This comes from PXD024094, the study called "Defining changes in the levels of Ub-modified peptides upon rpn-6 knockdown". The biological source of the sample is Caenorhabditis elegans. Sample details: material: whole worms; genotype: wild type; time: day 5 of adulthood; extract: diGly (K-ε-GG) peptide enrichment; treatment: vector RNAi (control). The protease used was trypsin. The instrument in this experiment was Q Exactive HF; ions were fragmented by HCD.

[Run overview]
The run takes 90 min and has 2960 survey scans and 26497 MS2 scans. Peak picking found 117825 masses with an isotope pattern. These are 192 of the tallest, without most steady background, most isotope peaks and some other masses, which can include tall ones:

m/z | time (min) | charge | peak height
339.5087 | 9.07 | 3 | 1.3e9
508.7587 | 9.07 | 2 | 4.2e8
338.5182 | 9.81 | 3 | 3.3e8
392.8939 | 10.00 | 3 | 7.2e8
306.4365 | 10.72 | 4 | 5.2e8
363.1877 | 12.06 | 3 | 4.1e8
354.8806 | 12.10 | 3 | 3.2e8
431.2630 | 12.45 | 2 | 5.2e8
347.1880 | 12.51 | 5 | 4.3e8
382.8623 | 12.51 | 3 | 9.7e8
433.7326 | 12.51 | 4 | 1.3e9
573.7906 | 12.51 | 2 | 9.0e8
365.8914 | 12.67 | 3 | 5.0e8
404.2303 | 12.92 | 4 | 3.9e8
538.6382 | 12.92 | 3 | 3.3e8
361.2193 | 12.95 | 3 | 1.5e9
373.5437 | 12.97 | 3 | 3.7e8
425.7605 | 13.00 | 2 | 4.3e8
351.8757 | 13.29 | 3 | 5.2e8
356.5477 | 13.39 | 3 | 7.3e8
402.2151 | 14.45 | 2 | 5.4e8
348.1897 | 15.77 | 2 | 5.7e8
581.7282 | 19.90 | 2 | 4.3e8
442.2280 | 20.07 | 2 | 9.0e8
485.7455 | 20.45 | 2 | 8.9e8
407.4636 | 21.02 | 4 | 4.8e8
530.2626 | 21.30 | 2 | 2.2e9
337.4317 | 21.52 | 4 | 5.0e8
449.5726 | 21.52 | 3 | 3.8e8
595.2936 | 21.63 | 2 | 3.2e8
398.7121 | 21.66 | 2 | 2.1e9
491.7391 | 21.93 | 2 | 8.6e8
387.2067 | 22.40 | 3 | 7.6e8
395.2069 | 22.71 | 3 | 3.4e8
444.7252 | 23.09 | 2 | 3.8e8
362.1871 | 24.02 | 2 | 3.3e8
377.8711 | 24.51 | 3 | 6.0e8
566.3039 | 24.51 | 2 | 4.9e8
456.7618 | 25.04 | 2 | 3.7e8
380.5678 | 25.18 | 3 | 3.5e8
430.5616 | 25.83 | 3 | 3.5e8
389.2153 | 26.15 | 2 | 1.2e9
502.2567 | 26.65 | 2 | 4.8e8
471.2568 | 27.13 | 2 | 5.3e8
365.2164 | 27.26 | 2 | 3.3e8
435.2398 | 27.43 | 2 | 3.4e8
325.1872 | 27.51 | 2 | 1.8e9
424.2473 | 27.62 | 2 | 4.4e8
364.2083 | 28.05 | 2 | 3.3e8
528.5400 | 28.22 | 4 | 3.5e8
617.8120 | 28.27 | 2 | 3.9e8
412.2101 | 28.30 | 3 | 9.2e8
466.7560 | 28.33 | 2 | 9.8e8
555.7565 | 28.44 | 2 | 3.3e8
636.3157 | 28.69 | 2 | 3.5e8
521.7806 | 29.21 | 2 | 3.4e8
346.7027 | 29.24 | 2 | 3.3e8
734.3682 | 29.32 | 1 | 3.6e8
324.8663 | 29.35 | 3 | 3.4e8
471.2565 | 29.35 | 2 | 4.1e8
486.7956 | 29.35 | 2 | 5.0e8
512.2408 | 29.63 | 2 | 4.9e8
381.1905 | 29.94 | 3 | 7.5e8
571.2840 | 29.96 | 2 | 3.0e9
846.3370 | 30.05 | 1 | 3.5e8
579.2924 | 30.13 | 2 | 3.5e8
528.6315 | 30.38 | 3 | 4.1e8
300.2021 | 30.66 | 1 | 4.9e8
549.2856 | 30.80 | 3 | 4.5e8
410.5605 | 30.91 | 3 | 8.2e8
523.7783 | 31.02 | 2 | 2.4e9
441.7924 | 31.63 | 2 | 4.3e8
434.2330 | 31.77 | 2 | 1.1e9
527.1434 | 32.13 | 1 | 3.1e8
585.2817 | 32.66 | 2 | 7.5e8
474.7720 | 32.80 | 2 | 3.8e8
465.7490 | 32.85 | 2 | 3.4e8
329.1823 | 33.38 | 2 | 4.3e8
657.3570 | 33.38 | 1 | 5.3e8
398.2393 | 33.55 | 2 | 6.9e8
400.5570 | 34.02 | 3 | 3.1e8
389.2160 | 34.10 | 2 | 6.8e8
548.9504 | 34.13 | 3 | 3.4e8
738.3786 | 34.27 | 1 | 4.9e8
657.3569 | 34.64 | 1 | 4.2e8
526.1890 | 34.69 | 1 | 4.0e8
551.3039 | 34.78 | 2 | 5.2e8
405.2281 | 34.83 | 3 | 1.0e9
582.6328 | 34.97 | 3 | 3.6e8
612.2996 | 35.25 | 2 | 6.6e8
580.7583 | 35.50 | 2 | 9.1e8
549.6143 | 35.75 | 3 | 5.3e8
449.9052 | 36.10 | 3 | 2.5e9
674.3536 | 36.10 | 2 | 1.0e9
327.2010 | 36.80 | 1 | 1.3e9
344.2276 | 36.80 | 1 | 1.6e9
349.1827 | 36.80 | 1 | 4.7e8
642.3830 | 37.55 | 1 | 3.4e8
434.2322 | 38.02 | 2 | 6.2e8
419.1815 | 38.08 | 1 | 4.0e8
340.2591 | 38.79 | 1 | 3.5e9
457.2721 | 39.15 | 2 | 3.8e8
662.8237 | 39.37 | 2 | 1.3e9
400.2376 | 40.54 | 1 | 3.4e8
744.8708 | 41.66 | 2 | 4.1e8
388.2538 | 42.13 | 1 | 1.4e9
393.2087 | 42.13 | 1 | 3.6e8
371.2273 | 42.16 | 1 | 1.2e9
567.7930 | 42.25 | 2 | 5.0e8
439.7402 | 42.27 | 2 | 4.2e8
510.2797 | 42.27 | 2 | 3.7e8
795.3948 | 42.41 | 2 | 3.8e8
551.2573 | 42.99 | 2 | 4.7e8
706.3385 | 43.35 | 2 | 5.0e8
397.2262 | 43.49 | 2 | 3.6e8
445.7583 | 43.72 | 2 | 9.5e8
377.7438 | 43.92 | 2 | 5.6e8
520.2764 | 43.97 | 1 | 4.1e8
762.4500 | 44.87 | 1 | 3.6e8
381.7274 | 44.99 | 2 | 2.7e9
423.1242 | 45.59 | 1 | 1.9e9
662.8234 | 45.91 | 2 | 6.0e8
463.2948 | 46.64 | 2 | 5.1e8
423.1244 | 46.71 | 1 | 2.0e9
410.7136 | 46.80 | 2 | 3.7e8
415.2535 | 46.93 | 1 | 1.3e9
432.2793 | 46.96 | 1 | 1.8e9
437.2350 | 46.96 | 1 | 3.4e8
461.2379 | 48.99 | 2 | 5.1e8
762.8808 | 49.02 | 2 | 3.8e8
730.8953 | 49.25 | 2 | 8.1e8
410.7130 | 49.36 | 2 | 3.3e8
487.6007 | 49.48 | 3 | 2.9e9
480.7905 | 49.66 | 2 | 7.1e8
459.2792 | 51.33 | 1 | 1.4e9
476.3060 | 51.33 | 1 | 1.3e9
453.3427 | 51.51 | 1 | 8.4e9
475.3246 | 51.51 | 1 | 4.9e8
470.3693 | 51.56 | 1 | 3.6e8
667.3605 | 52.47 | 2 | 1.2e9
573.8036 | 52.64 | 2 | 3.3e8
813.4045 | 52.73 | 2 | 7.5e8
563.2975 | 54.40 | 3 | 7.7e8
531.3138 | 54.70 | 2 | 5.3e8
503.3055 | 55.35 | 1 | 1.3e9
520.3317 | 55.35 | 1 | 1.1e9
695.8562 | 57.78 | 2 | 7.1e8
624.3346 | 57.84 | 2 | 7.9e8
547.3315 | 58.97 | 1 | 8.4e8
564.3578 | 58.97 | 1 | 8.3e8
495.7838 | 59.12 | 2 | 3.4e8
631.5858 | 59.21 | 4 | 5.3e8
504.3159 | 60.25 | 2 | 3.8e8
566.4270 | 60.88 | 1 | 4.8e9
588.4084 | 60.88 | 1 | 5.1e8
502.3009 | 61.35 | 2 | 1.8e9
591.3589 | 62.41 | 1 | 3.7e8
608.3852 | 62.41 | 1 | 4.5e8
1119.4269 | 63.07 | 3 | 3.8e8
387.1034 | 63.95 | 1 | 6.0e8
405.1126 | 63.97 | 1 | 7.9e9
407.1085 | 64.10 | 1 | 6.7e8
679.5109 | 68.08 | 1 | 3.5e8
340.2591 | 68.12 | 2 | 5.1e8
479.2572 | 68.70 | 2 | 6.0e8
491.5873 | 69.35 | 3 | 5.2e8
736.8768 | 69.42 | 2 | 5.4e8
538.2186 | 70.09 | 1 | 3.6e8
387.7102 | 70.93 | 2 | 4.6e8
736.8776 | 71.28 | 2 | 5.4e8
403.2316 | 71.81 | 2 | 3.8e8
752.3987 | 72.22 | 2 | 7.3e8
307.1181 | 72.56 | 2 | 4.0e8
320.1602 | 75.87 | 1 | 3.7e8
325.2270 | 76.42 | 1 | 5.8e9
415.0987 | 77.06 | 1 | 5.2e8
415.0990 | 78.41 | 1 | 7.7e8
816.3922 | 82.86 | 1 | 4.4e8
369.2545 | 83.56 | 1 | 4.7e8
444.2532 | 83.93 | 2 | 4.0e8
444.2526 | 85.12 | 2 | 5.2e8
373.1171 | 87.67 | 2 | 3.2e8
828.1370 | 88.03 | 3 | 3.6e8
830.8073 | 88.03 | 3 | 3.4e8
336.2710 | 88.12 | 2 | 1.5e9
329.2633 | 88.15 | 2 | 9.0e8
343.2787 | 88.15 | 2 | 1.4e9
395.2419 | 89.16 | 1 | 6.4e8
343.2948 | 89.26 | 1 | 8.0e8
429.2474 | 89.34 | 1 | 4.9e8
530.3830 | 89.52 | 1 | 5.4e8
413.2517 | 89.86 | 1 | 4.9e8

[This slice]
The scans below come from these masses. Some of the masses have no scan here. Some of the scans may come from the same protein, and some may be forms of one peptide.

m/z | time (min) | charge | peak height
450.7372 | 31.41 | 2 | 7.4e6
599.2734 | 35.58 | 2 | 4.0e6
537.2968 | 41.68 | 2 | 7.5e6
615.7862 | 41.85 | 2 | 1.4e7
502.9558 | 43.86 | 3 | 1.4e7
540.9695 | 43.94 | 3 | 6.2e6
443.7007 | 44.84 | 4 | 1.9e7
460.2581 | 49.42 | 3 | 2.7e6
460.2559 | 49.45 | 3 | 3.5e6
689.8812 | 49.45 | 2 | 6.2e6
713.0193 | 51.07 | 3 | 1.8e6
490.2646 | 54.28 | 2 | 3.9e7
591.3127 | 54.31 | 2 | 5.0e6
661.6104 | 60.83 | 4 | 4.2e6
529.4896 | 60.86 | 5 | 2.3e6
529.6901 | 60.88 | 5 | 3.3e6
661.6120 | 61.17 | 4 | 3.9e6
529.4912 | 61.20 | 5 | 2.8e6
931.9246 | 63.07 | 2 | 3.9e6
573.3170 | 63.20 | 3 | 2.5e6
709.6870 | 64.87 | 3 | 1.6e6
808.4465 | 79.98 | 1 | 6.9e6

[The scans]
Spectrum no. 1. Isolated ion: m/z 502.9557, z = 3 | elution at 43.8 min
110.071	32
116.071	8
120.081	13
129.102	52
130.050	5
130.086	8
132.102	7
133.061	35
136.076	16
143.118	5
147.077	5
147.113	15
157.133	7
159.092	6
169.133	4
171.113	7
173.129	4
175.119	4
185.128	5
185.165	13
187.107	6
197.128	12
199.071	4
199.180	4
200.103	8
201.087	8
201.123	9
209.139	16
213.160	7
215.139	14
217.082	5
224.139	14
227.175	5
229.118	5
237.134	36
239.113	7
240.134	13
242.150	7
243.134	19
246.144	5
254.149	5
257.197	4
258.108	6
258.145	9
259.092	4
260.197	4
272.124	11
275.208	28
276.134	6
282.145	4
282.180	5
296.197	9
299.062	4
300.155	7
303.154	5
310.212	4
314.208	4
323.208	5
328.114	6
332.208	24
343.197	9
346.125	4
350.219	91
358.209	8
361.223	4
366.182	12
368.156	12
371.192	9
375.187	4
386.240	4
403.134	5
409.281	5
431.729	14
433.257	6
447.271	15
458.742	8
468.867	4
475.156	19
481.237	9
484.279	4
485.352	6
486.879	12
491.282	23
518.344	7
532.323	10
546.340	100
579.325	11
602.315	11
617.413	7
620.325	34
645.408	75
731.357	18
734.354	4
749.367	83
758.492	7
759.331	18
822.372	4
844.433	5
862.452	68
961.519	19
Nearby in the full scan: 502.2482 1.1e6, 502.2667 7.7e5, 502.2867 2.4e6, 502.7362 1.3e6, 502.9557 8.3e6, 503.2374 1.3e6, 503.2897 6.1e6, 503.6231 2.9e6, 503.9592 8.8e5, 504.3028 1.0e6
Sequence: HVIPVVIEESEKK
Chance of being right: 99%
Protein: 63 kDa sperm flagellar membrane protein (CELE_ZC247.1, G5EBP5)
Assignments: 110.071 = Imm-H; 129.102 = y(1)-18; 130.086 = y(1)-17; 147.113 = y(1); 169.133 = int. PV-28; 185.165 = int. VI-28; 197.128 = int. PV; 199.071 = int. ES-18; 209.139 = a(2); 213.160 = int. VI; 215.139 = int. IE-28; 217.082 = int. ES; 224.139 = b(4)^2+; 237.134 = b(2); 240.134 = int. EK-18; 243.134 = int. IE; 246.144 = y(4)^2+; 257.197 = y(2)-18; 258.145 = int. EK; 259.092 = int. EE; 275.208 = y(2); 296.197 = int. PVV; 310.212 = int. VIP; 323.208 = b(6)^2+; 328.114 = int. EES-18; 332.208 = b(3)-18; 346.125 = int. EES; 350.219 = b(3); 366.182 = y(6)-18^2+; 375.187 = y(6)^2+; 386.240 = y(3)-18; 409.281 = int. VIPV; 431.729 = y(7)^2+; 447.271 = b(4); 491.282 = y(4); 518.344 = a(5); 546.340 = b(5); 579.325 = y(10)^2+; 602.315 = y(5)-18; 617.413 = a(6); 620.325 = y(5); 645.408 = b(6); 731.357 = y(6)-18; 749.367 = y(6); 758.492 = b(7); 844.433 = y(7)-18; 862.452 = y(7); 961.519 = y(8)

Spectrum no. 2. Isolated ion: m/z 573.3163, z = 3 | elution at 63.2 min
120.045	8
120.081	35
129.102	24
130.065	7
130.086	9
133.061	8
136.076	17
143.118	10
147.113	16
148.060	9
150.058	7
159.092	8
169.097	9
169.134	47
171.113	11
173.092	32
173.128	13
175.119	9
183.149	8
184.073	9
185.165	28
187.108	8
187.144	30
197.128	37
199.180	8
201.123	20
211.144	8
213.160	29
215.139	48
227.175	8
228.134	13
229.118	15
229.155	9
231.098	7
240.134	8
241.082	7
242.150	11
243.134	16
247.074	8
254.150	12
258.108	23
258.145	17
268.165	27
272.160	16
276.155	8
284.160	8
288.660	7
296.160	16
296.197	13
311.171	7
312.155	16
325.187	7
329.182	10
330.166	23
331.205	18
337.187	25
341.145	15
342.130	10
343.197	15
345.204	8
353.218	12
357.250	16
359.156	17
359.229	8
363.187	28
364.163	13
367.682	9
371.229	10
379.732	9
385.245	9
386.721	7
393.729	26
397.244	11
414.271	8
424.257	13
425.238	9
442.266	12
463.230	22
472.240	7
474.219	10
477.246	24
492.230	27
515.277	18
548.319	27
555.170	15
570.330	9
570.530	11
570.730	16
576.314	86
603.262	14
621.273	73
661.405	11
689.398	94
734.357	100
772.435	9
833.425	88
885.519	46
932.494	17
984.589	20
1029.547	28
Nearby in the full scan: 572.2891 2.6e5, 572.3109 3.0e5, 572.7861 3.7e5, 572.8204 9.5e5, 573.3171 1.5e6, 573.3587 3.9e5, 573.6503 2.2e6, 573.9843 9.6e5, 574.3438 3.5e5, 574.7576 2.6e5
Sequence: LPEHVIPVVIEESEK
Chance of being right: 99%
Protein: 63 kDa sperm flagellar membrane protein (CELE_ZC247.1, G5EBP5)
Assignments: 129.102 = y(1)-18; 130.086 = y(1)-17; 147.113 = y(1); 169.134 = int. PV-28; 173.092 = y(3)-18^2+; 183.149 = a(2); 185.165 = int. VI-28; 197.128 = int. PV; 211.144 = b(2); 213.160 = int. VI; 215.139 = int. IE-28; 243.134 = int. IE; 258.145 = y(2)-18; 276.155 = y(2); 288.660 = b(5)^2+; 296.197 = int. PVV; 345.204 = b(6)^2+; 363.187 = y(3); 364.163 = int. PEH; 367.682 = y(6)^2+; 393.729 = b(7)^2+; 463.230 = int. PEHV; 474.219 = y(4)-18; 477.246 = b(4); 492.230 = y(4); 515.277 = y(9)^2+; 548.319 = a(5); 576.314 = b(5); 603.262 = y(5)-18; 621.273 = y(5); 661.405 = a(6); 689.398 = b(6); 734.357 = y(6); 833.425 = y(7); 885.519 = b(8); 932.494 = y(8); 984.589 = b(9); 1029.547 = y(9)

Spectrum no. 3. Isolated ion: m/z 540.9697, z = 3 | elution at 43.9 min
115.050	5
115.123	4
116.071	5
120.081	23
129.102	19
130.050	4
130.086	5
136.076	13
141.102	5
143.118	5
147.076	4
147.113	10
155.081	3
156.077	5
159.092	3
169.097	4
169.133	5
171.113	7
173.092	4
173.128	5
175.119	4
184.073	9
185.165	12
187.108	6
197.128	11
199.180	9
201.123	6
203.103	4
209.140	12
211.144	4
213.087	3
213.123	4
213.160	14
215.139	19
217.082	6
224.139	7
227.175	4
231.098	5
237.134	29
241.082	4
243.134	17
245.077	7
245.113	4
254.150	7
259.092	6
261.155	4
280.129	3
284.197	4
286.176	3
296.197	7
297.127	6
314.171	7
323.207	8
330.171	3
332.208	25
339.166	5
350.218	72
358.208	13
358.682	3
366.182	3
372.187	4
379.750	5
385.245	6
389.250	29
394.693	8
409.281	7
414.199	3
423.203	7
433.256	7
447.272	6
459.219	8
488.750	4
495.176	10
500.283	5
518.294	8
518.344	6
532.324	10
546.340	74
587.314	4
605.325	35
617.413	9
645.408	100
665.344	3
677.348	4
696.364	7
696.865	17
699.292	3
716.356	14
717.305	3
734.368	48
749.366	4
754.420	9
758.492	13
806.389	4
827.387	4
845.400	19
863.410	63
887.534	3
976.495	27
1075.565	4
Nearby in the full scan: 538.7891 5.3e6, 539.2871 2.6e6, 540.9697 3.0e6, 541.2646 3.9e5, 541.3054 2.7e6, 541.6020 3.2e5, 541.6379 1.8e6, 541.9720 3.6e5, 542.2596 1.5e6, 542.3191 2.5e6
Relative to scan 1, this peptide measures about 114.04 Da heavier. The peaks in common include that scan's b(3), b(4), b(4)^2+, b(5), b(6), b(6)^2+, b(7) and y(1). Shifted by that mass: scan 1's y(2) to 389.250, y(4) to 605.325, y(5) to 734.368, y(6) to 863.410, y(7) to 976.495.
Sequence: HVIPVVIEESEK[GG]K
Chance of being right: 99%
Protein: 63 kDa sperm flagellar membrane protein (CELE_ZC247.1, G5EBP5)
Assignments: 129.102 = y(1)-18; 130.086 = y(1)-17; 147.113 = y(1); 169.133 = int. PV-28; 185.165 = int. VI-28; 197.128 = int. PV; 209.140 = a(2); 211.144 = int. IP; 213.160 = int. VI; 215.139 = int. IE-28; 217.082 = int. ES; 224.139 = b(4)^2+; 231.098 = int. EE-28; 237.134 = b(2); 241.082 = int. EE-18; 243.134 = int. IE; 259.092 = int. EE; 296.197 = int. PVV; 323.207 = b(6)^2+; 332.208 = b(3)-18; 350.218 = b(3); 358.682 = y(5)-18^2+; 372.187 = int. EK[GG]; 379.750 = b(7)^2+; 389.250 = y(2); 409.281 = int. VIPV; 423.203 = y(6)-18^2+; 447.272 = b(4); 459.219 = int. SEK[GG]; 488.750 = y(7)^2+; 500.283 = y(3)-18; 518.294 = y(3); 518.344 = a(5); 546.340 = b(5); 587.314 = y(4)-18; 605.325 = y(4); 617.413 = a(6); 645.408 = b(6); 716.356 = y(5)-18; 734.368 = y(5); 758.492 = b(7); 845.400 = y(6)-18; 863.410 = y(6); 887.534 = b(8); 976.495 = y(7); 1075.565 = y(8)

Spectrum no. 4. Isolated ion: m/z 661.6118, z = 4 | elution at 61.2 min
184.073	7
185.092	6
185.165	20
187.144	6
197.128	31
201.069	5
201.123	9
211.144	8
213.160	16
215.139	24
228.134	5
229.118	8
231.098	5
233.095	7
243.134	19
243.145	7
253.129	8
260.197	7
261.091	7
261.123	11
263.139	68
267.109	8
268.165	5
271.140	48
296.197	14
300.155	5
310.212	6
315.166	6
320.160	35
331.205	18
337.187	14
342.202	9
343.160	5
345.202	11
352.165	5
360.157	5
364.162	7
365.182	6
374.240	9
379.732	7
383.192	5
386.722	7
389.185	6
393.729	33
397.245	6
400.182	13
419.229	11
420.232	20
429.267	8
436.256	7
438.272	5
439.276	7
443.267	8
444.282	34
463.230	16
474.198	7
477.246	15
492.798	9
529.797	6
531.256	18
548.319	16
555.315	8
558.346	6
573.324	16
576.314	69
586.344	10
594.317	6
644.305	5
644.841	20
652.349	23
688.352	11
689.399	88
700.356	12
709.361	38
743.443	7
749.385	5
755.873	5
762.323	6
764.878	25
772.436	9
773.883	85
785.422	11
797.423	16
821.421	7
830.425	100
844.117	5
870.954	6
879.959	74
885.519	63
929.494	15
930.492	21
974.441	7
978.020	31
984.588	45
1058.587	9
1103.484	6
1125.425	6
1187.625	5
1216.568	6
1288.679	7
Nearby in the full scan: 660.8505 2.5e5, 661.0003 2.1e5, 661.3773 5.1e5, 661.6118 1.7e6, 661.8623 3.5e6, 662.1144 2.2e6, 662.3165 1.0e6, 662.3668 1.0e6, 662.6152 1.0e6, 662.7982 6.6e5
Sequence: LPEHVIPVVIEETEKK[GG]DEPSLK
Chance of being right: 95%
Protein: 63 kDa sperm flagellar membrane protein (CELE_ZC247.1, G5EBP5)
Assignments: 185.092 = int. PS; 185.165 = int. VI-28; 197.128 = int. PV; 201.123 = int. SL; 211.144 = b(2); 213.160 = int. VI; 215.139 = int. IE-28; 231.098 = int. ET; 243.134 = int. IE; 260.197 = y(2); 267.109 = int. EH; 296.197 = int. PVV; 310.212 = int. VIP; 342.202 = int. VIE; 345.202 = b(6)^2+; 364.162 = int. PEH; 393.729 = b(7)^2+; 443.267 = b(8)^2+; 444.282 = y(4); 463.230 = int. PEHV; 477.246 = b(4); 492.798 = b(9)^2+; 529.797 = y(8)^2+; 548.319 = a(5); 555.315 = y(5)-18; 573.324 = y(5); 576.314 = b(5); 594.317 = y(9)^2+; 644.841 = y(10)^2+; 652.349 = y(16)^3+; 688.352 = y(6); 689.399 = b(6); 700.356 = y(11)-18^2+; 709.361 = y(11)^2+; 764.878 = y(12)-18^2+; 773.883 = y(12)^2+; 821.421 = y(13)-18^2+; 830.425 = y(13)^2+; 844.117 = y(21)^3+; 870.954 = y(14)-18^2+; 879.959 = y(14)^2+; 885.519 = b(8); 929.494 = y(15)^2+; 930.492 = y(7); 978.020 = y(16)^2+; 984.588 = b(9); 1058.587 = y(8); 1187.625 = y(9); 1288.679 = y(10)

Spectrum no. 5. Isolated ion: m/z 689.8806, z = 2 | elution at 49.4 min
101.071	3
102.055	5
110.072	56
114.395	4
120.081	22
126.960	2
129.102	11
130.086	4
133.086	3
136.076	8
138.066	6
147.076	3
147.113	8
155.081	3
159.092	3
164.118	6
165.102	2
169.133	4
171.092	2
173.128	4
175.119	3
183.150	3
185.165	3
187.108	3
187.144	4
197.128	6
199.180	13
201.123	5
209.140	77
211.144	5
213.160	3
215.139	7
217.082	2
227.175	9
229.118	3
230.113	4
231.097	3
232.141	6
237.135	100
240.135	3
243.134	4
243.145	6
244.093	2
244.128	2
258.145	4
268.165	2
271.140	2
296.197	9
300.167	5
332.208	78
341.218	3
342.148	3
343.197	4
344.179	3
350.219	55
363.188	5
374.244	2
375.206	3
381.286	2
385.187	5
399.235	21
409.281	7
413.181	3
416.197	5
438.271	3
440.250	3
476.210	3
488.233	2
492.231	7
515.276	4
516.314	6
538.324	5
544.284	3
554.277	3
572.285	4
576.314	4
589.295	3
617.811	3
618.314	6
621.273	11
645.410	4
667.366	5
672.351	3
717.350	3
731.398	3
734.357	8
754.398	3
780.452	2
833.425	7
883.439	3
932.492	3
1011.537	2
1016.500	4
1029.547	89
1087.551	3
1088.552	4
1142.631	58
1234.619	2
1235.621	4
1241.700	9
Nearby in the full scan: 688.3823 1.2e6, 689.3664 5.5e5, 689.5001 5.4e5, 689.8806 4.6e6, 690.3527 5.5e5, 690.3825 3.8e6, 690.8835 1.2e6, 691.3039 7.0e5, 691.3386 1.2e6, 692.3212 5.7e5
Relative to scan 1, the neutral mass is about 128.10 Da lighter. Shared peaks include that scan's b(2), b(3), b(6) and y(1). Moved by the same mass: scan 1's y(4) to 363.188 (y(3) here), y(5) to 492.231 (y(4) here), y(6) to 621.273 (y(5) here), y(7) to 734.357 (y(6) here), y(8) to 833.425 (y(7) here).
Sequence: HVIPVVIEESEK
Chance of being right: 99%
Protein: 63 kDa sperm flagellar membrane protein (CELE_ZC247.1, G5EBP5)
Assignments: 102.055 = Imm-E; 110.072 = Imm-H; 129.102 = y(1)-18; 130.086 = y(1)-17; 147.113 = y(1); 169.133 = int. PV-28; 183.150 = int. IP-28; 185.165 = int. VI-28; 197.128 = int. PV; 209.140 = a(2); 211.144 = int. IP; 213.160 = int. VI; 215.139 = int. IE-28; 217.082 = int. ES; 237.135 = b(2); 243.134 = int. IE; 258.145 = y(2)-18; 296.197 = int. PVV; 332.208 = b(3)-18; 350.219 = b(3); 363.188 = y(3); 409.281 = int. VIPV; 492.231 = y(4); 515.276 = y(9)^2+; 538.324 = int. PVVIE; 621.273 = y(5); 645.410 = b(6); 667.366 = int. PVVIEE; 734.357 = y(6); 833.425 = y(7); 932.492 = y(8); 1011.537 = y(9)-18; 1029.547 = y(9); 1142.631 = y(10); 1241.700 = y(11)

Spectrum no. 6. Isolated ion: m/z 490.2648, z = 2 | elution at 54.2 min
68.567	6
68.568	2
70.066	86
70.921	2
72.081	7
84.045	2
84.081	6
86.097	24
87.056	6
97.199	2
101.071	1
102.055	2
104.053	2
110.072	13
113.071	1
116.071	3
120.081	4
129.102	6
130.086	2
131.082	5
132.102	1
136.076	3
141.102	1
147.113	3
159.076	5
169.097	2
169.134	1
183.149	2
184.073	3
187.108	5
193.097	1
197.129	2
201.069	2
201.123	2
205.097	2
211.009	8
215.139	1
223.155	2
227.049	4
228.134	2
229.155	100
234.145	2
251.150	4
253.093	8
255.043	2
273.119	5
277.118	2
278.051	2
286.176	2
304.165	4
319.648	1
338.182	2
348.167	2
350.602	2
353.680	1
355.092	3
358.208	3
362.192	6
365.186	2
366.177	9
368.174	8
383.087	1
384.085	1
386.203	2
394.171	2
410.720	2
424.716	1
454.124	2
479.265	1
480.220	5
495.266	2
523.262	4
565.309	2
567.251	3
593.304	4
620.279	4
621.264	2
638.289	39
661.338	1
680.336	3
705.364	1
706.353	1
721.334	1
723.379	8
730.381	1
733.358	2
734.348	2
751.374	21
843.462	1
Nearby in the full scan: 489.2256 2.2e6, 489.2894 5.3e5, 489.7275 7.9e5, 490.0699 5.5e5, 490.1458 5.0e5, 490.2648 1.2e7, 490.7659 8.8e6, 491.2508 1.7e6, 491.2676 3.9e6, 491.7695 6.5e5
Sequence: ASNIHDIPL
Chance of being right: 99%
Protein: 63 kDa sperm flagellar membrane protein (CELE_ZC247.1, G5EBP5)
Assignments: 70.066 = Imm-P; 86.097 = Imm-L/I; 87.056 = Imm-N; 110.072 = Imm-H; 131.082 = a(2); 132.102 = y(1); 159.076 = b(2); 223.155 = int. IH-28; 228.134 = int. NI; 229.155 = y(2); 251.150 = int. IH; 253.093 = int. HD; 273.119 = b(3); 319.648 = b(6)^2+; 358.208 = a(4); 366.177 = int. IHD; 386.203 = b(4); 424.716 = b(8)^2+; 479.265 = int. IHDI; 480.220 = int. NIHD; 495.266 = a(5); 523.262 = b(5); 620.279 = b(6)-18; 621.264 = b(6)-17; 638.289 = b(6); 723.379 = a(7); 733.358 = b(7)-18; 734.348 = b(7)-17; 751.374 = b(7)

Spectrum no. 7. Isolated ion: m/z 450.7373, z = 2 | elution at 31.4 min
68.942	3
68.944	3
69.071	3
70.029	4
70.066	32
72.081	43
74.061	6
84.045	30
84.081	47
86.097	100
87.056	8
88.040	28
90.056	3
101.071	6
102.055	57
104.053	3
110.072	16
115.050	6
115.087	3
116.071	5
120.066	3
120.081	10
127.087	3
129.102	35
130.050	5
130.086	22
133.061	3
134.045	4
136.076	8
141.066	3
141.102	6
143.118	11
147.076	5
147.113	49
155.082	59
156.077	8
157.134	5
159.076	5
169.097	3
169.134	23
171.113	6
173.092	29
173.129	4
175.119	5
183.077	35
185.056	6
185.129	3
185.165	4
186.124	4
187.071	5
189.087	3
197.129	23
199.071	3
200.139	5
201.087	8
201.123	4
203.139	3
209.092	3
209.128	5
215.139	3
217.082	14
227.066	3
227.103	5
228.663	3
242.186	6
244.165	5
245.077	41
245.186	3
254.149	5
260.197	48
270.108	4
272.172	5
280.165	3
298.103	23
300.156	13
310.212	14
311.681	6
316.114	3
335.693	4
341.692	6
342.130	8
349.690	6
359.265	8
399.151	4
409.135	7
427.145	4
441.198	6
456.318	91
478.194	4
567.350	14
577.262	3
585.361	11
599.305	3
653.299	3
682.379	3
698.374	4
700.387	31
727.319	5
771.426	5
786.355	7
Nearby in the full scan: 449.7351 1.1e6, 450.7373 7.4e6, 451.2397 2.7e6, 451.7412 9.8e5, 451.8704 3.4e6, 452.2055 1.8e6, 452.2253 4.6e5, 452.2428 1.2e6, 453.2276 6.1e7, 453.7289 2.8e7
Sequence: EADEPVLK
Chance of being right: 99%
Protein: High mobility group protein hmg-12 (hmg-12, G5EDQ2)
Assignments: 70.066 = Imm-P; 72.081 = Imm-V; 84.045 = Imm-E-18; 84.081 = Imm-K-17; 86.097 = Imm-L/I; 88.040 = Imm-D; 102.055 = a(1); 129.102 = y(1)-18; 130.086 = y(1)-17; 147.113 = y(1); 159.076 = int. AD-28; 169.134 = int. PV-28; 173.092 = a(2); 183.077 = b(2)-18; 187.071 = int. AD; 197.129 = int. PV; 201.087 = b(2); 209.092 = int. EP-18; 217.082 = int. DE-28; 227.066 = int. DE-18; 227.103 = int. EP; 228.663 = y(4)^2+; 242.186 = y(2)-18; 245.077 = int. DE; 260.197 = y(2); 298.103 = b(3)-18; 310.212 = int. PVL; 316.114 = b(3); 341.692 = y(6)-18^2+; 342.130 = int. DEP; 359.265 = y(3); 427.145 = b(4)-18; 441.198 = int. DEPV; 456.318 = y(4); 567.350 = y(5)-18; 585.361 = y(5); 682.379 = y(6)-18; 700.387 = y(6); 771.426 = y(7)

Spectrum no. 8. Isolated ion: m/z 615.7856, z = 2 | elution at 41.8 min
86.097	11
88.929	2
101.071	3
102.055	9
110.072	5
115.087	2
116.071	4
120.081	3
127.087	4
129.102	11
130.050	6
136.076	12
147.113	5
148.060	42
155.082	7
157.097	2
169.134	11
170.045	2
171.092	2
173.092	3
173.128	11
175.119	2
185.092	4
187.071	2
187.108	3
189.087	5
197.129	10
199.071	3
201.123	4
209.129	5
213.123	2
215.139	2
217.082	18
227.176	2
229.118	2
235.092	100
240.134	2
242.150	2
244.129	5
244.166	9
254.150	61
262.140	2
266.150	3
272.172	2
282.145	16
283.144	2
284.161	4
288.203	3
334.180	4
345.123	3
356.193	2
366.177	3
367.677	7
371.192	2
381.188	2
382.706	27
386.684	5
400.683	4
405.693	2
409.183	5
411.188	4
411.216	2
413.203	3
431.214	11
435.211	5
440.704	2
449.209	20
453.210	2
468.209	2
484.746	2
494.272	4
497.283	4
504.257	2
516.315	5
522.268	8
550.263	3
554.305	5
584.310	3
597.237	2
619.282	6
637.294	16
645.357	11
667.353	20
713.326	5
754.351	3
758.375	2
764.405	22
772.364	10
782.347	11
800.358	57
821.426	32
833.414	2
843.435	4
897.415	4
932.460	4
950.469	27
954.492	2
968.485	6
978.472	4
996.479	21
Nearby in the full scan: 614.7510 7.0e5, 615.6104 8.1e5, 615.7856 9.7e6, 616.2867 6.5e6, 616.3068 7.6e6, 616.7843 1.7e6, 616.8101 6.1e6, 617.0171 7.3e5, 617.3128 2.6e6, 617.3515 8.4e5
Sequence: SPSHLDYPVSE
Chance of being right: 99%
Protein: 63 kDa sperm flagellar membrane protein (CELE_ZC247.1, G5EBP5)
Assignments: 86.097 = Imm-L/I; 102.055 = Imm-E; 110.072 = Imm-H; 130.050 = y(1)-18; 136.076 = Imm-Y; 148.060 = y(1); 157.097 = a(2); 169.134 = int. PV-28; 185.092 = b(2); 187.108 = int. VS; 197.129 = int. PV; 201.123 = int. LD-28; 217.082 = y(2)-18; 229.118 = int. LD; 235.092 = y(2); 244.129 = a(3); 266.150 = int. PVS-18; 284.161 = int. PVS; 366.177 = int. HLD; 381.188 = a(4); 400.683 = b(7)^2+; 409.183 = b(4); 413.203 = y(4)-18; 431.214 = y(4); 449.209 = b(8)^2+; 453.210 = int. SHLD; 494.272 = a(5); 504.257 = b(5)-18; 522.268 = b(5); 550.263 = int. PSHLD; 619.282 = b(6)-18; 637.294 = b(6); 713.326 = int. PSHLDY; 772.364 = a(7); 782.347 = b(7)-18; 800.358 = b(7); 897.415 = b(8); 968.485 = a(9); 978.472 = b(9)-18; 996.479 = b(9)

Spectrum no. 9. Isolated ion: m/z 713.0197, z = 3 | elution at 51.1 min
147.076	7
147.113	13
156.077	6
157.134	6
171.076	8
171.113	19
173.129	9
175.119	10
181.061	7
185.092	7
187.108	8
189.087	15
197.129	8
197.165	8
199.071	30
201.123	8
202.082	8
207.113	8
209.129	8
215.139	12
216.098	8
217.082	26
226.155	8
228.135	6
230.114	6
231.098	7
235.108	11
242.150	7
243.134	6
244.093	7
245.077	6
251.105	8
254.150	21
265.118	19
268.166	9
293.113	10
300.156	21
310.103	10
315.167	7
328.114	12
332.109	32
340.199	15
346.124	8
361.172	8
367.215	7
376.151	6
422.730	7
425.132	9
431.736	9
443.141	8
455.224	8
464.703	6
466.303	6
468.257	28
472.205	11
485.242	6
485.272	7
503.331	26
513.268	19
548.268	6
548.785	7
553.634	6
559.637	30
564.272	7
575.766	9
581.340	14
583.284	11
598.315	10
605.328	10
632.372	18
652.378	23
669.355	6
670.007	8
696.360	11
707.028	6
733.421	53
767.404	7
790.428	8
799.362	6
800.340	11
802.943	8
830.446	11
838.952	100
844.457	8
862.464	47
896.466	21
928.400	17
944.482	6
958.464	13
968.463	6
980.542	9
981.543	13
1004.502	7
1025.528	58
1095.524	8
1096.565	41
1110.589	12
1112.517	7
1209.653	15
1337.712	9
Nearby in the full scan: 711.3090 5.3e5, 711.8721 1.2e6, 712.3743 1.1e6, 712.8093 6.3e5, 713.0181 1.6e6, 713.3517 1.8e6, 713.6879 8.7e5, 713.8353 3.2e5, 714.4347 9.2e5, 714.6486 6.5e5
Sequence: [Acetyl]-SSEDPK[GG]QIAYETESLRK
Chance of being right: 99%
Protein: Nematode cuticle collagen N-terminal domain-containing protein (col-160, Q20921)
Assignments: 147.113 = y(1); 173.129 = int. SL-28; 189.087 = a(2); 199.071 = b(2)-18; 201.123 = int. SL; 207.113 = int. AY-28; 217.082 = b(2); 231.098 = int. ET; 235.108 = int. AY; 242.150 = int. QI; 245.077 = int. ED; 265.118 = int. YE-28; 293.113 = int. YE; 328.114 = b(3)-18; 332.109 = int. SED; 340.199 = int. PK[GG]; 346.124 = b(3); 367.215 = y(6)^2+; 422.730 = y(7)-18^2+; 431.736 = y(7)^2+; 443.141 = b(4)-18; 455.224 = int. DPK[GG]; 464.703 = b(7)^2+; 468.257 = int. PK[GG]Q; 503.331 = y(4); 513.268 = y(8)^2+; 548.785 = y(9)^2+; 581.340 = int. PK[GG]QI; 583.284 = int. DPK[GG]Q; 605.328 = y(10)^2+; 632.372 = y(5); 652.378 = int. PK[GG]QIA; 669.355 = y(11)^2+; 670.007 = y(16)^3+; 733.421 = y(6); 790.428 = y(12)^2+; 800.340 = b(6); 830.446 = y(13)-17^2+; 838.952 = y(13)^2+; 844.457 = y(7)-18; 862.464 = y(7); 896.466 = y(14)^2+; 928.400 = b(7); 1004.502 = y(16)^2+; 1025.528 = y(8); 1096.565 = y(9); 1112.517 = b(9); 1209.653 = y(10); 1337.712 = y(11)

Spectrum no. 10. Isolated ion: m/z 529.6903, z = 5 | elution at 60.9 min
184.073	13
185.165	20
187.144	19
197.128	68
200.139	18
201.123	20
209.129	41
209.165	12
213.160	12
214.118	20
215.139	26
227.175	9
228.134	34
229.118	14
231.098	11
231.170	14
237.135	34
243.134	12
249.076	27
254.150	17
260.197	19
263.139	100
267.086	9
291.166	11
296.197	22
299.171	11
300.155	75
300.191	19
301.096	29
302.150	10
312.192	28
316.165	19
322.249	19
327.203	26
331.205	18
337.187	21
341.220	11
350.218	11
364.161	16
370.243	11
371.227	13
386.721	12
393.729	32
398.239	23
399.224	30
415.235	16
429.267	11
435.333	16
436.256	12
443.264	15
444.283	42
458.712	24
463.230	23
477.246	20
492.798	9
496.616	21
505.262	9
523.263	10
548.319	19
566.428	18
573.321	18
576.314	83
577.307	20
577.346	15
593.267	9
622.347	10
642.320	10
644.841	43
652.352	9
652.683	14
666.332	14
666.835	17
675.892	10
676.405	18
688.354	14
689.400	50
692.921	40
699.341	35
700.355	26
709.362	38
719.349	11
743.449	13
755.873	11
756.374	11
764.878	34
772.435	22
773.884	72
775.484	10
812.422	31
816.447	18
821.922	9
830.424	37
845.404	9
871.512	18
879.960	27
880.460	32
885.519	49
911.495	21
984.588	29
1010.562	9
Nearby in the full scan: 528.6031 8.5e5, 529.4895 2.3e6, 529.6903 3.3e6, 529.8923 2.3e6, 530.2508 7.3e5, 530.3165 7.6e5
Sequence: LPEHVIPVVIEETEK[GG]KDEPSLK via the M+1 peak
Chance of being right: 95%
Lower-ranked matches: LPEHVIPVVIEETEKK[GG]DEPSLK via the M+1 peak, probability 5%
Localization is not certain.
Protein: 63 kDa sperm flagellar membrane protein (CELE_ZC247.1, G5EBP5)
Assignments (best match): 260.197 = y(2); 296.197 = int. PVV; 312.192 = a(3); 350.218 = int. HVI; 364.161 = int. PEH; 393.729 = b(7)^2+; 443.264 = b(8)^2+; 444.283 = y(4); 463.230 = int. PEHV; 477.246 = b(4); 492.798 = b(9)^2+; 548.319 = a(5); 573.321 = y(5); 576.314 = b(5); 644.841 = y(10)^2+; 652.352 = y(16)^3+; 652.683 = y(16)^3+ isotope; 688.354 = y(6); 689.400 = b(6); 700.355 = y(11)-18^2+; 709.362 = y(11)^2+; 764.878 = y(12)-18^2+; 773.884 = y(12)^2+; 816.447 = y(7); 830.424 = y(13)^2+; 879.960 = y(14)^2+; 880.460 = y(14)^2+ isotope; 885.519 = b(8); 984.588 = b(9)

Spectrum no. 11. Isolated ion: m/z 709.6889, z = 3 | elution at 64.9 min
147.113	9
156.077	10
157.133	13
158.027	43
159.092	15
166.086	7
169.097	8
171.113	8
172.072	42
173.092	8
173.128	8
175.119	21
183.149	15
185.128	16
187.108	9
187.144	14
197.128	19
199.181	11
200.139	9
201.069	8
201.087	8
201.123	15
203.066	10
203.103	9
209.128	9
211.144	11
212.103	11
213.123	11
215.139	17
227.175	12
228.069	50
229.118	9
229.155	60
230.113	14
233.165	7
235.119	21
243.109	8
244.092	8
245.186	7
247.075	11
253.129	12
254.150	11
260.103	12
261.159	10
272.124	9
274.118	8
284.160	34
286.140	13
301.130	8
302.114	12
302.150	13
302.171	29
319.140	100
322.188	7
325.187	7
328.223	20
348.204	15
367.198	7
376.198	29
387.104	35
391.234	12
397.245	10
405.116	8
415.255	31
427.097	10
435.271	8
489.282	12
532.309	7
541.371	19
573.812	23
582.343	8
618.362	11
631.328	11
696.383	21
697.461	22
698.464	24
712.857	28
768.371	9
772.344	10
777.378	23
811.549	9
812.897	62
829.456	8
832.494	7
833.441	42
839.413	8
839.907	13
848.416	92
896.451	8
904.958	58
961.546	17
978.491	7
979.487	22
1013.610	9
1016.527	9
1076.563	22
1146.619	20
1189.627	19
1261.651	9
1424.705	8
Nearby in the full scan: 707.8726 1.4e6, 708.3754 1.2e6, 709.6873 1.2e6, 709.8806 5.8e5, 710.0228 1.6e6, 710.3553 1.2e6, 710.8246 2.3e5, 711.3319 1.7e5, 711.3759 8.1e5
Sequence: NGFLAAEYDGQKHNFLFR
Chance of being right: 99%
Protein: C-type LECtin (clec-63, O45444)
Assignments: 172.072 = b(2); 175.119 = y(1); 272.124 = int. AAE; 301.130 = b(3)-18; 302.114 = b(3)-17; 319.140 = b(3); 322.188 = y(2); 435.271 = y(3); 573.812 = y(9)^2+; 582.343 = y(4); 631.328 = y(10)^2+; 696.383 = y(5); 712.857 = y(11)^2+; 768.371 = y(12)-18^2+; 777.378 = y(12)^2+; 812.897 = y(13)^2+; 833.441 = y(6); 839.413 = y(14)-18^2+; 839.907 = y(14)-17^2+; 848.416 = y(14)^2+; 896.451 = y(15)-17^2+; 904.958 = y(15)^2+; 978.491 = y(16)^2+; 1146.619 = y(9); 1261.651 = y(10); 1424.705 = y(11)

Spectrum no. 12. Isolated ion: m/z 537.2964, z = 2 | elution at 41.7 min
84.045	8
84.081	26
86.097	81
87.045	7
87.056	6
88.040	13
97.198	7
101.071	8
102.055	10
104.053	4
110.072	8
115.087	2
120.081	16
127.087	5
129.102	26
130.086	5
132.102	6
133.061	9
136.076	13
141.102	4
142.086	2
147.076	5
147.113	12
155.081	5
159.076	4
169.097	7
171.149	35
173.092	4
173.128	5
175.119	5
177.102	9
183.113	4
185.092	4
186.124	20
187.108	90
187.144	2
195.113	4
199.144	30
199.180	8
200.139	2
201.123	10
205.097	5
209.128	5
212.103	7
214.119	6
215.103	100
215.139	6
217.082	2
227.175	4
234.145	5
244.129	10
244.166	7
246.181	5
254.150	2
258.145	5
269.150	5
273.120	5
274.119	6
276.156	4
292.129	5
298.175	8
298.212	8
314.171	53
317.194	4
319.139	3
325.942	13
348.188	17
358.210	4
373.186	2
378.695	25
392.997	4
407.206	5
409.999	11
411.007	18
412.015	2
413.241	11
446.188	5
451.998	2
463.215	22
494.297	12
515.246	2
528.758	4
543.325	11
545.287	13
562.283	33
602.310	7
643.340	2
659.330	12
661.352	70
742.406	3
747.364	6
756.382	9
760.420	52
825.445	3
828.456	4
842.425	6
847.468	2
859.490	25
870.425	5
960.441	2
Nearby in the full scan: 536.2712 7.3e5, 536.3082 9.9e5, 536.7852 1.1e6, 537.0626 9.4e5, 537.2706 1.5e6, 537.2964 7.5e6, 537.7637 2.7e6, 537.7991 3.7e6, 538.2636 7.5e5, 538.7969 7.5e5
Sequence: DVVVVVDNSK
Chance of being right: 99%
Protein: C-type LECtin (clec-63, O45444)
Assignments: 84.081 = Imm-K-17; 87.056 = Imm-N; 88.040 = a(1); 129.102 = y(1)-18; 130.086 = y(1)-17; 147.113 = y(1); 171.149 = int. VV-28; 187.108 = a(2); 199.144 = int. VV; 215.103 = b(2); 234.145 = y(2); 298.212 = int. VVV; 314.171 = b(3); 348.188 = y(3); 413.241 = b(4); 446.188 = y(4)-17; 463.215 = y(4); 494.297 = b(5)-18; 562.283 = y(5); 643.340 = y(6)-18; 661.352 = y(6); 742.406 = y(7)-18; 760.420 = y(7); 859.490 = y(8)

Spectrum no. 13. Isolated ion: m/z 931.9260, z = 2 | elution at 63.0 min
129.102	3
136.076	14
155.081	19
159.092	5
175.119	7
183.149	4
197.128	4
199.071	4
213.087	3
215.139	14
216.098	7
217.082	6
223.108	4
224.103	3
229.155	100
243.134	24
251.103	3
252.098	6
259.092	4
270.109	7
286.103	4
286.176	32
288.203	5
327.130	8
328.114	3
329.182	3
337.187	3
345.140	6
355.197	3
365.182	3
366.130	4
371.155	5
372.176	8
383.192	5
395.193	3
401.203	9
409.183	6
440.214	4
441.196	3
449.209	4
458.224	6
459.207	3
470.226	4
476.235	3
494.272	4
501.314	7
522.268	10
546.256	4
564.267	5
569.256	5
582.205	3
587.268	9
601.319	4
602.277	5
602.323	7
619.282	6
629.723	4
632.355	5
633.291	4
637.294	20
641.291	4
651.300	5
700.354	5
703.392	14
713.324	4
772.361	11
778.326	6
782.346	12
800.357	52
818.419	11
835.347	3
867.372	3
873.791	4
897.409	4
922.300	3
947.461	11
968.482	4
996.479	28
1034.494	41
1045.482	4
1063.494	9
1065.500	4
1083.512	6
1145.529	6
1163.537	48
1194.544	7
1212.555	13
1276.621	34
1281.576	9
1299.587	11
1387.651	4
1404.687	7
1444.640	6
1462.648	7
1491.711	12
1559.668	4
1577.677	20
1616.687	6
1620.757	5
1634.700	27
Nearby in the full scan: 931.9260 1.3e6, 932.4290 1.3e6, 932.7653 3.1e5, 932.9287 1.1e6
Relative to scan 8, the neutral mass is about 632.28 Da heavier. Shared peaks include that scan's b(4), b(5), b(6), b(7), b(8), b(8)^2+ and b(9). Shifted by that mass: scan 8's y(2) to 867.372 (y(8) here), y(4) to 1063.494 (y(10) here).
Sequence: SPSHLDYPVSESYDGPL
Chance of being right: 99%
Protein: 63 kDa sperm flagellar membrane protein (CELE_ZC247.1, G5EBP5)
Assignments: 136.076 = Imm-Y; 155.081 = int. GP; 197.128 = int. PV; 199.071 = int. SE-18; 217.082 = int. SE; 223.108 = int. SY-28; 229.155 = y(2); 251.103 = int. SY; 270.109 = int. DGP; 286.176 = y(3); 366.130 = int. SYD; 383.192 = y(4)-18; 401.203 = y(4); 409.183 = b(4); 449.209 = b(8)^2+; 494.272 = a(5); 522.268 = b(5); 546.256 = y(5)-18; 564.267 = y(5); 619.282 = b(6)-18; 633.291 = y(6)-18; 637.294 = b(6); 641.291 = b(12)-18^2+; 651.300 = y(6); 713.324 = int. PSHLDY; 772.361 = a(7); 782.346 = b(7)-18; 800.357 = b(7); 867.372 = y(8); 897.409 = b(8); 968.482 = a(9); 996.479 = b(9); 1045.482 = y(10)-18; 1063.494 = y(10); 1065.500 = b(10)-18; 1083.512 = b(10); 1194.544 = b(11)-18; 1212.555 = b(11); 1281.576 = b(12)-18; 1299.587 = b(12); 1444.640 = b(13)-18; 1462.648 = b(13); 1559.668 = b(14)-18; 1577.677 = b(14); 1616.687 = b(15)-18; 1634.700 = b(15)

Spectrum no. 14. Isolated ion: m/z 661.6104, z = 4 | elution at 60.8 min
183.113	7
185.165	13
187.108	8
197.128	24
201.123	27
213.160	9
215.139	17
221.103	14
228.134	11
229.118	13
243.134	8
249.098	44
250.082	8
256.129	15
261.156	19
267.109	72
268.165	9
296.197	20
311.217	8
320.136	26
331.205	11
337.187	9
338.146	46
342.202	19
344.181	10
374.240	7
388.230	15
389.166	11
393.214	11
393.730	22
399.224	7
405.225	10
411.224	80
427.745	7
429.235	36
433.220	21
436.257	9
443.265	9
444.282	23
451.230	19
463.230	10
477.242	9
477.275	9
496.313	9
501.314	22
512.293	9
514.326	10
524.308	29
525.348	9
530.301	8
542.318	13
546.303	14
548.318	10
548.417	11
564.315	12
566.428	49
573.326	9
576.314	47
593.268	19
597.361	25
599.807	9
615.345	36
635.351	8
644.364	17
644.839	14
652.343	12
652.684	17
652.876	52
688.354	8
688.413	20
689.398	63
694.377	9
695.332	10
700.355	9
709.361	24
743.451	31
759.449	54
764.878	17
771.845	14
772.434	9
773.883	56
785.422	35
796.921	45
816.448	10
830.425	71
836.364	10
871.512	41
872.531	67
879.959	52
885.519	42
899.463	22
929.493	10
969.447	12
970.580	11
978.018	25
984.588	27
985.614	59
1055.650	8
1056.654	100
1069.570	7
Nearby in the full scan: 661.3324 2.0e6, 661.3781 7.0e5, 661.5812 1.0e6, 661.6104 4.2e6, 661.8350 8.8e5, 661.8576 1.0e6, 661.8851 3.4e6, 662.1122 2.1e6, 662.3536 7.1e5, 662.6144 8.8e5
The same precursor as scan 4 and at about the same time. A modification may sit on another residue here, which would move the fragments between the two sites. Shared peaks include that scan's y(10)^2+, y(11)^2+, y(12)^2+, y(13)^2+, y(14)^2+, y(15)^2+, y(16)^2+ and y(16)^3+.
Sequence: LPEHVIPVVIEETEK[GG]KDEPSLK
Chance of being right: 90%
Lower-ranked matches: LPEHVIPVVIEETEKK[GG]DEPSLK, probability 10%
Localization is not certain.
Protein: 63 kDa sperm flagellar membrane protein (CELE_ZC247.1, G5EBP5)
Assignments (best match): 296.197 = int. PVV; 342.202 = int. VIE; 393.730 = b(7)^2+; 443.265 = b(8)^2+; 444.282 = y(4); 463.230 = int. PEHV; 477.242 = b(4); 548.318 = a(5); 573.326 = y(5); 576.314 = b(5); 644.839 = y(10)^2+; 652.343 = y(16)^3+; 688.354 = y(6); 689.398 = b(6); 700.355 = y(11)-18^2+; 709.361 = y(11)^2+; 764.878 = y(12)-18^2+; 773.883 = y(12)^2+; 816.448 = y(7); 830.425 = y(13)^2+; 879.959 = y(14)^2+; 885.519 = b(8); 929.493 = y(15)^2+; 978.018 = y(16)^2+; 984.588 = b(9)

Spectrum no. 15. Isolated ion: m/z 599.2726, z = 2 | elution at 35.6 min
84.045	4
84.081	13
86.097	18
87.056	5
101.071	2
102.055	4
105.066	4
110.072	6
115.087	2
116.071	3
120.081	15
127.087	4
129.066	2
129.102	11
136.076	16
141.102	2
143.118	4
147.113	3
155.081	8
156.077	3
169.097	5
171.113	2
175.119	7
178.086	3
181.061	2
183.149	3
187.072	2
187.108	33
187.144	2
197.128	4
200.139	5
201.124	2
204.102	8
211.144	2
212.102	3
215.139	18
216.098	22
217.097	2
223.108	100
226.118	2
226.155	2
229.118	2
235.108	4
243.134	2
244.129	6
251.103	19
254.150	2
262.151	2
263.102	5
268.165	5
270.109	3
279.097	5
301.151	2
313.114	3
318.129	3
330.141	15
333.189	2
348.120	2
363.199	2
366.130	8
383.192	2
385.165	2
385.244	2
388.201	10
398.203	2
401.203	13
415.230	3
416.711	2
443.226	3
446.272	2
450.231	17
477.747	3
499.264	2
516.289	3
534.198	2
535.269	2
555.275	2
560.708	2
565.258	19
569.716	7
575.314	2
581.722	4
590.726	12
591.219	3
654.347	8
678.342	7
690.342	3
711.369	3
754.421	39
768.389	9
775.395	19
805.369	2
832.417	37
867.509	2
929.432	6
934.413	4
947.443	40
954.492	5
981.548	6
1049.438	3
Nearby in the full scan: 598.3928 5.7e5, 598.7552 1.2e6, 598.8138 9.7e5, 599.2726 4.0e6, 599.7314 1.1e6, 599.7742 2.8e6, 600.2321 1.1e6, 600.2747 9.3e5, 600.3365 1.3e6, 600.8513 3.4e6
Sequence: SYDGPLDSTSR
Chance of being right: 99%
Protein: 63 kDa sperm flagellar membrane protein (CELE_ZC247.1, G5EBP5)
Assignments: 86.097 = Imm-L/I; 127.087 = int. GP-28; 136.076 = Imm-Y; 155.081 = int. GP; 175.119 = y(1); 183.149 = int. PL-28; 201.124 = int. LD-28; 211.144 = int. PL; 223.108 = a(2); 229.118 = int. LD; 251.103 = b(2); 262.151 = y(2); 268.165 = int. GPL; 270.109 = int. DGP; 279.097 = int. YD; 348.120 = b(3)-18; 363.199 = y(3); 366.130 = b(3); 383.192 = int. DGPL; 388.201 = y(7)^2+; 416.711 = y(8)^2+; 450.231 = y(4); 565.258 = y(5); 678.342 = y(6); 775.395 = y(7); 832.417 = y(8); 929.432 = y(9)-18; 947.443 = y(9)

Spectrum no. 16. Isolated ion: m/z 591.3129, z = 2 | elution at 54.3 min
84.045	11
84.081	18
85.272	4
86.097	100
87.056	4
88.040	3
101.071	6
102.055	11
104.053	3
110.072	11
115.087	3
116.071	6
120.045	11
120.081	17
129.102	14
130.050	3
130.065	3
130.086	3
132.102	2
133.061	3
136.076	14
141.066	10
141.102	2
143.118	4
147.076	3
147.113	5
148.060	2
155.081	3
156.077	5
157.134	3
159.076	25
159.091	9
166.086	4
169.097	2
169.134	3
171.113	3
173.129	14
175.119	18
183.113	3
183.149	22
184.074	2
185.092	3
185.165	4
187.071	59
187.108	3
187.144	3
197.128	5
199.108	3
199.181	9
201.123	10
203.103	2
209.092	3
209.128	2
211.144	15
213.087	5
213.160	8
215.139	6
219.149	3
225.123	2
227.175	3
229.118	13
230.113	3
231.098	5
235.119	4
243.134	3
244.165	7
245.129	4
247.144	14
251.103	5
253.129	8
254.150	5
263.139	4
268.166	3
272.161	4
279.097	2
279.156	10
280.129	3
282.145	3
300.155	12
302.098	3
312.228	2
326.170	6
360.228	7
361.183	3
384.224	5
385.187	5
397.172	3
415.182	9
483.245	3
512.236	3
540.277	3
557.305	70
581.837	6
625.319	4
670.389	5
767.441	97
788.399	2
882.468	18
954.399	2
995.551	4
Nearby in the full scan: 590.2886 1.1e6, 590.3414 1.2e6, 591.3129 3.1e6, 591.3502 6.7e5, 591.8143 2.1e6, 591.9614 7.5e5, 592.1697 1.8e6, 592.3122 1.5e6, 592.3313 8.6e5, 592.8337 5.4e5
Sequence: GELDPIPVADR
Chance of being right: 99%
Protein: C-type LECtin (clec-63, O45444)
Assignments: 84.045 = Imm-E-18; 86.097 = Imm-L/I; 88.040 = Imm-D; 102.055 = Imm-E; 143.118 = int. VA-28; 159.076 = a(2); 169.134 = int. PV-28; 171.113 = int. VA; 175.119 = y(1); 183.149 = int. PI-28; 185.092 = int. DP-28; 187.071 = b(2); 197.128 = int. PV; 201.123 = int. LD-28; 211.144 = int. PI; 213.087 = int. DP; 215.139 = int. EL-28; 225.123 = int. EL-18; 229.118 = int. LD; 243.134 = int. EL; 268.166 = int. PVA; 272.161 = a(3); 279.156 = y(5)^2+; 282.145 = b(3)-18; 300.155 = b(3); 326.170 = int. LDP; 361.183 = y(3); 384.224 = y(7)^2+; 397.172 = b(4)-18; 415.182 = b(4); 512.236 = b(5); 540.277 = y(5)-17; 557.305 = y(5); 625.319 = b(6); 670.389 = y(6); 767.441 = y(7); 882.468 = y(8); 995.551 = y(9)

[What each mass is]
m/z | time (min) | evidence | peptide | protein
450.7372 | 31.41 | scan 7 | EADEPVLK | hmg-12
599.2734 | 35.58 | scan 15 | SYDGPLDSTSR | 63 kDa sperm flagellar membrane protein (G5EBP5)
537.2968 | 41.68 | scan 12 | DVVVVVDNSK | clec-63
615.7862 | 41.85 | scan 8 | SPSHLDYPVSE | 63 kDa sperm flagellar membrane protein (G5EBP5)
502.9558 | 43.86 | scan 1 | HVIPVVIEESEKK | 63 kDa sperm flagellar membrane protein (G5EBP5)
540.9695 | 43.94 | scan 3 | HVIPVVIEESEK[GG]K | 63 kDa sperm flagellar membrane protein (G5EBP5)
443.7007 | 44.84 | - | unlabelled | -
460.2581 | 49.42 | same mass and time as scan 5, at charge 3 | HVIPVVIEESEK | 63 kDa sperm flagellar membrane protein (G5EBP5)
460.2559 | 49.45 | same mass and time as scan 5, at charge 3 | HVIPVVIEESEK | 63 kDa sperm flagellar membrane protein (G5EBP5)
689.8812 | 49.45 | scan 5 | HVIPVVIEESEK | 63 kDa sperm flagellar membrane protein (G5EBP5)
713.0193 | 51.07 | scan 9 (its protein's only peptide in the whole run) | [Acetyl]-SSEDPK[GG]QIAYETESLRK | col-160 (rests on one peptide)
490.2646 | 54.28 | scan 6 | ASNIHDIPL | 63 kDa sperm flagellar membrane protein (G5EBP5)
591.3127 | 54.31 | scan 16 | GELDPIPVADR | clec-63
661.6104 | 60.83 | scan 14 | LPEHVIPVVIEETEK[GG]KDEPSLK (site uncertain) | 63 kDa sperm flagellar membrane protein (G5EBP5)
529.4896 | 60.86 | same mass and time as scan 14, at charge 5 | LPEHVIPVVIEETEK[GG]KDEPSLK (site uncertain) | 63 kDa sperm flagellar membrane protein (G5EBP5)
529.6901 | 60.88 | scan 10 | LPEHVIPVVIEETEK[GG]KDEPSLK via the M+1 peak (site uncertain) | 63 kDa sperm flagellar membrane protein (G5EBP5)
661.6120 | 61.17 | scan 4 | LPEHVIPVVIEETEKK[GG]DEPSLK | 63 kDa sperm flagellar membrane protein (G5EBP5)
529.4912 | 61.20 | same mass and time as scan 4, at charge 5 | LPEHVIPVVIEETEKK[GG]DEPSLK | 63 kDa sperm flagellar membrane protein (G5EBP5)
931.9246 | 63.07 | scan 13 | SPSHLDYPVSESYDGPL | 63 kDa sperm flagellar membrane protein (G5EBP5)
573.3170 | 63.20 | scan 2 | LPEHVIPVVIEESEK | 63 kDa sperm flagellar membrane protein (G5EBP5)
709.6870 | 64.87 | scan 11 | NGFLAAEYDGQKHNFLFR | clec-63
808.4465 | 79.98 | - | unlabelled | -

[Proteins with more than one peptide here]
- Scans 1, 2, 3, 4, 5, 6, 8, 10, 13, 14 and 15: 8 peptides of 63 kDa sperm flagellar membrane protein (CELE_ZC247.1, G5EBP5). These scans cover residues 324-343, 359-374, 390-406 and 436-457 of its 4389 residues.
- Scans 11, 12 and 16: 3 peptides of C-type LECtin (clec-63, O45444). These scans cover residues 60-69, 186-196 and 298-315 of its 411 residues.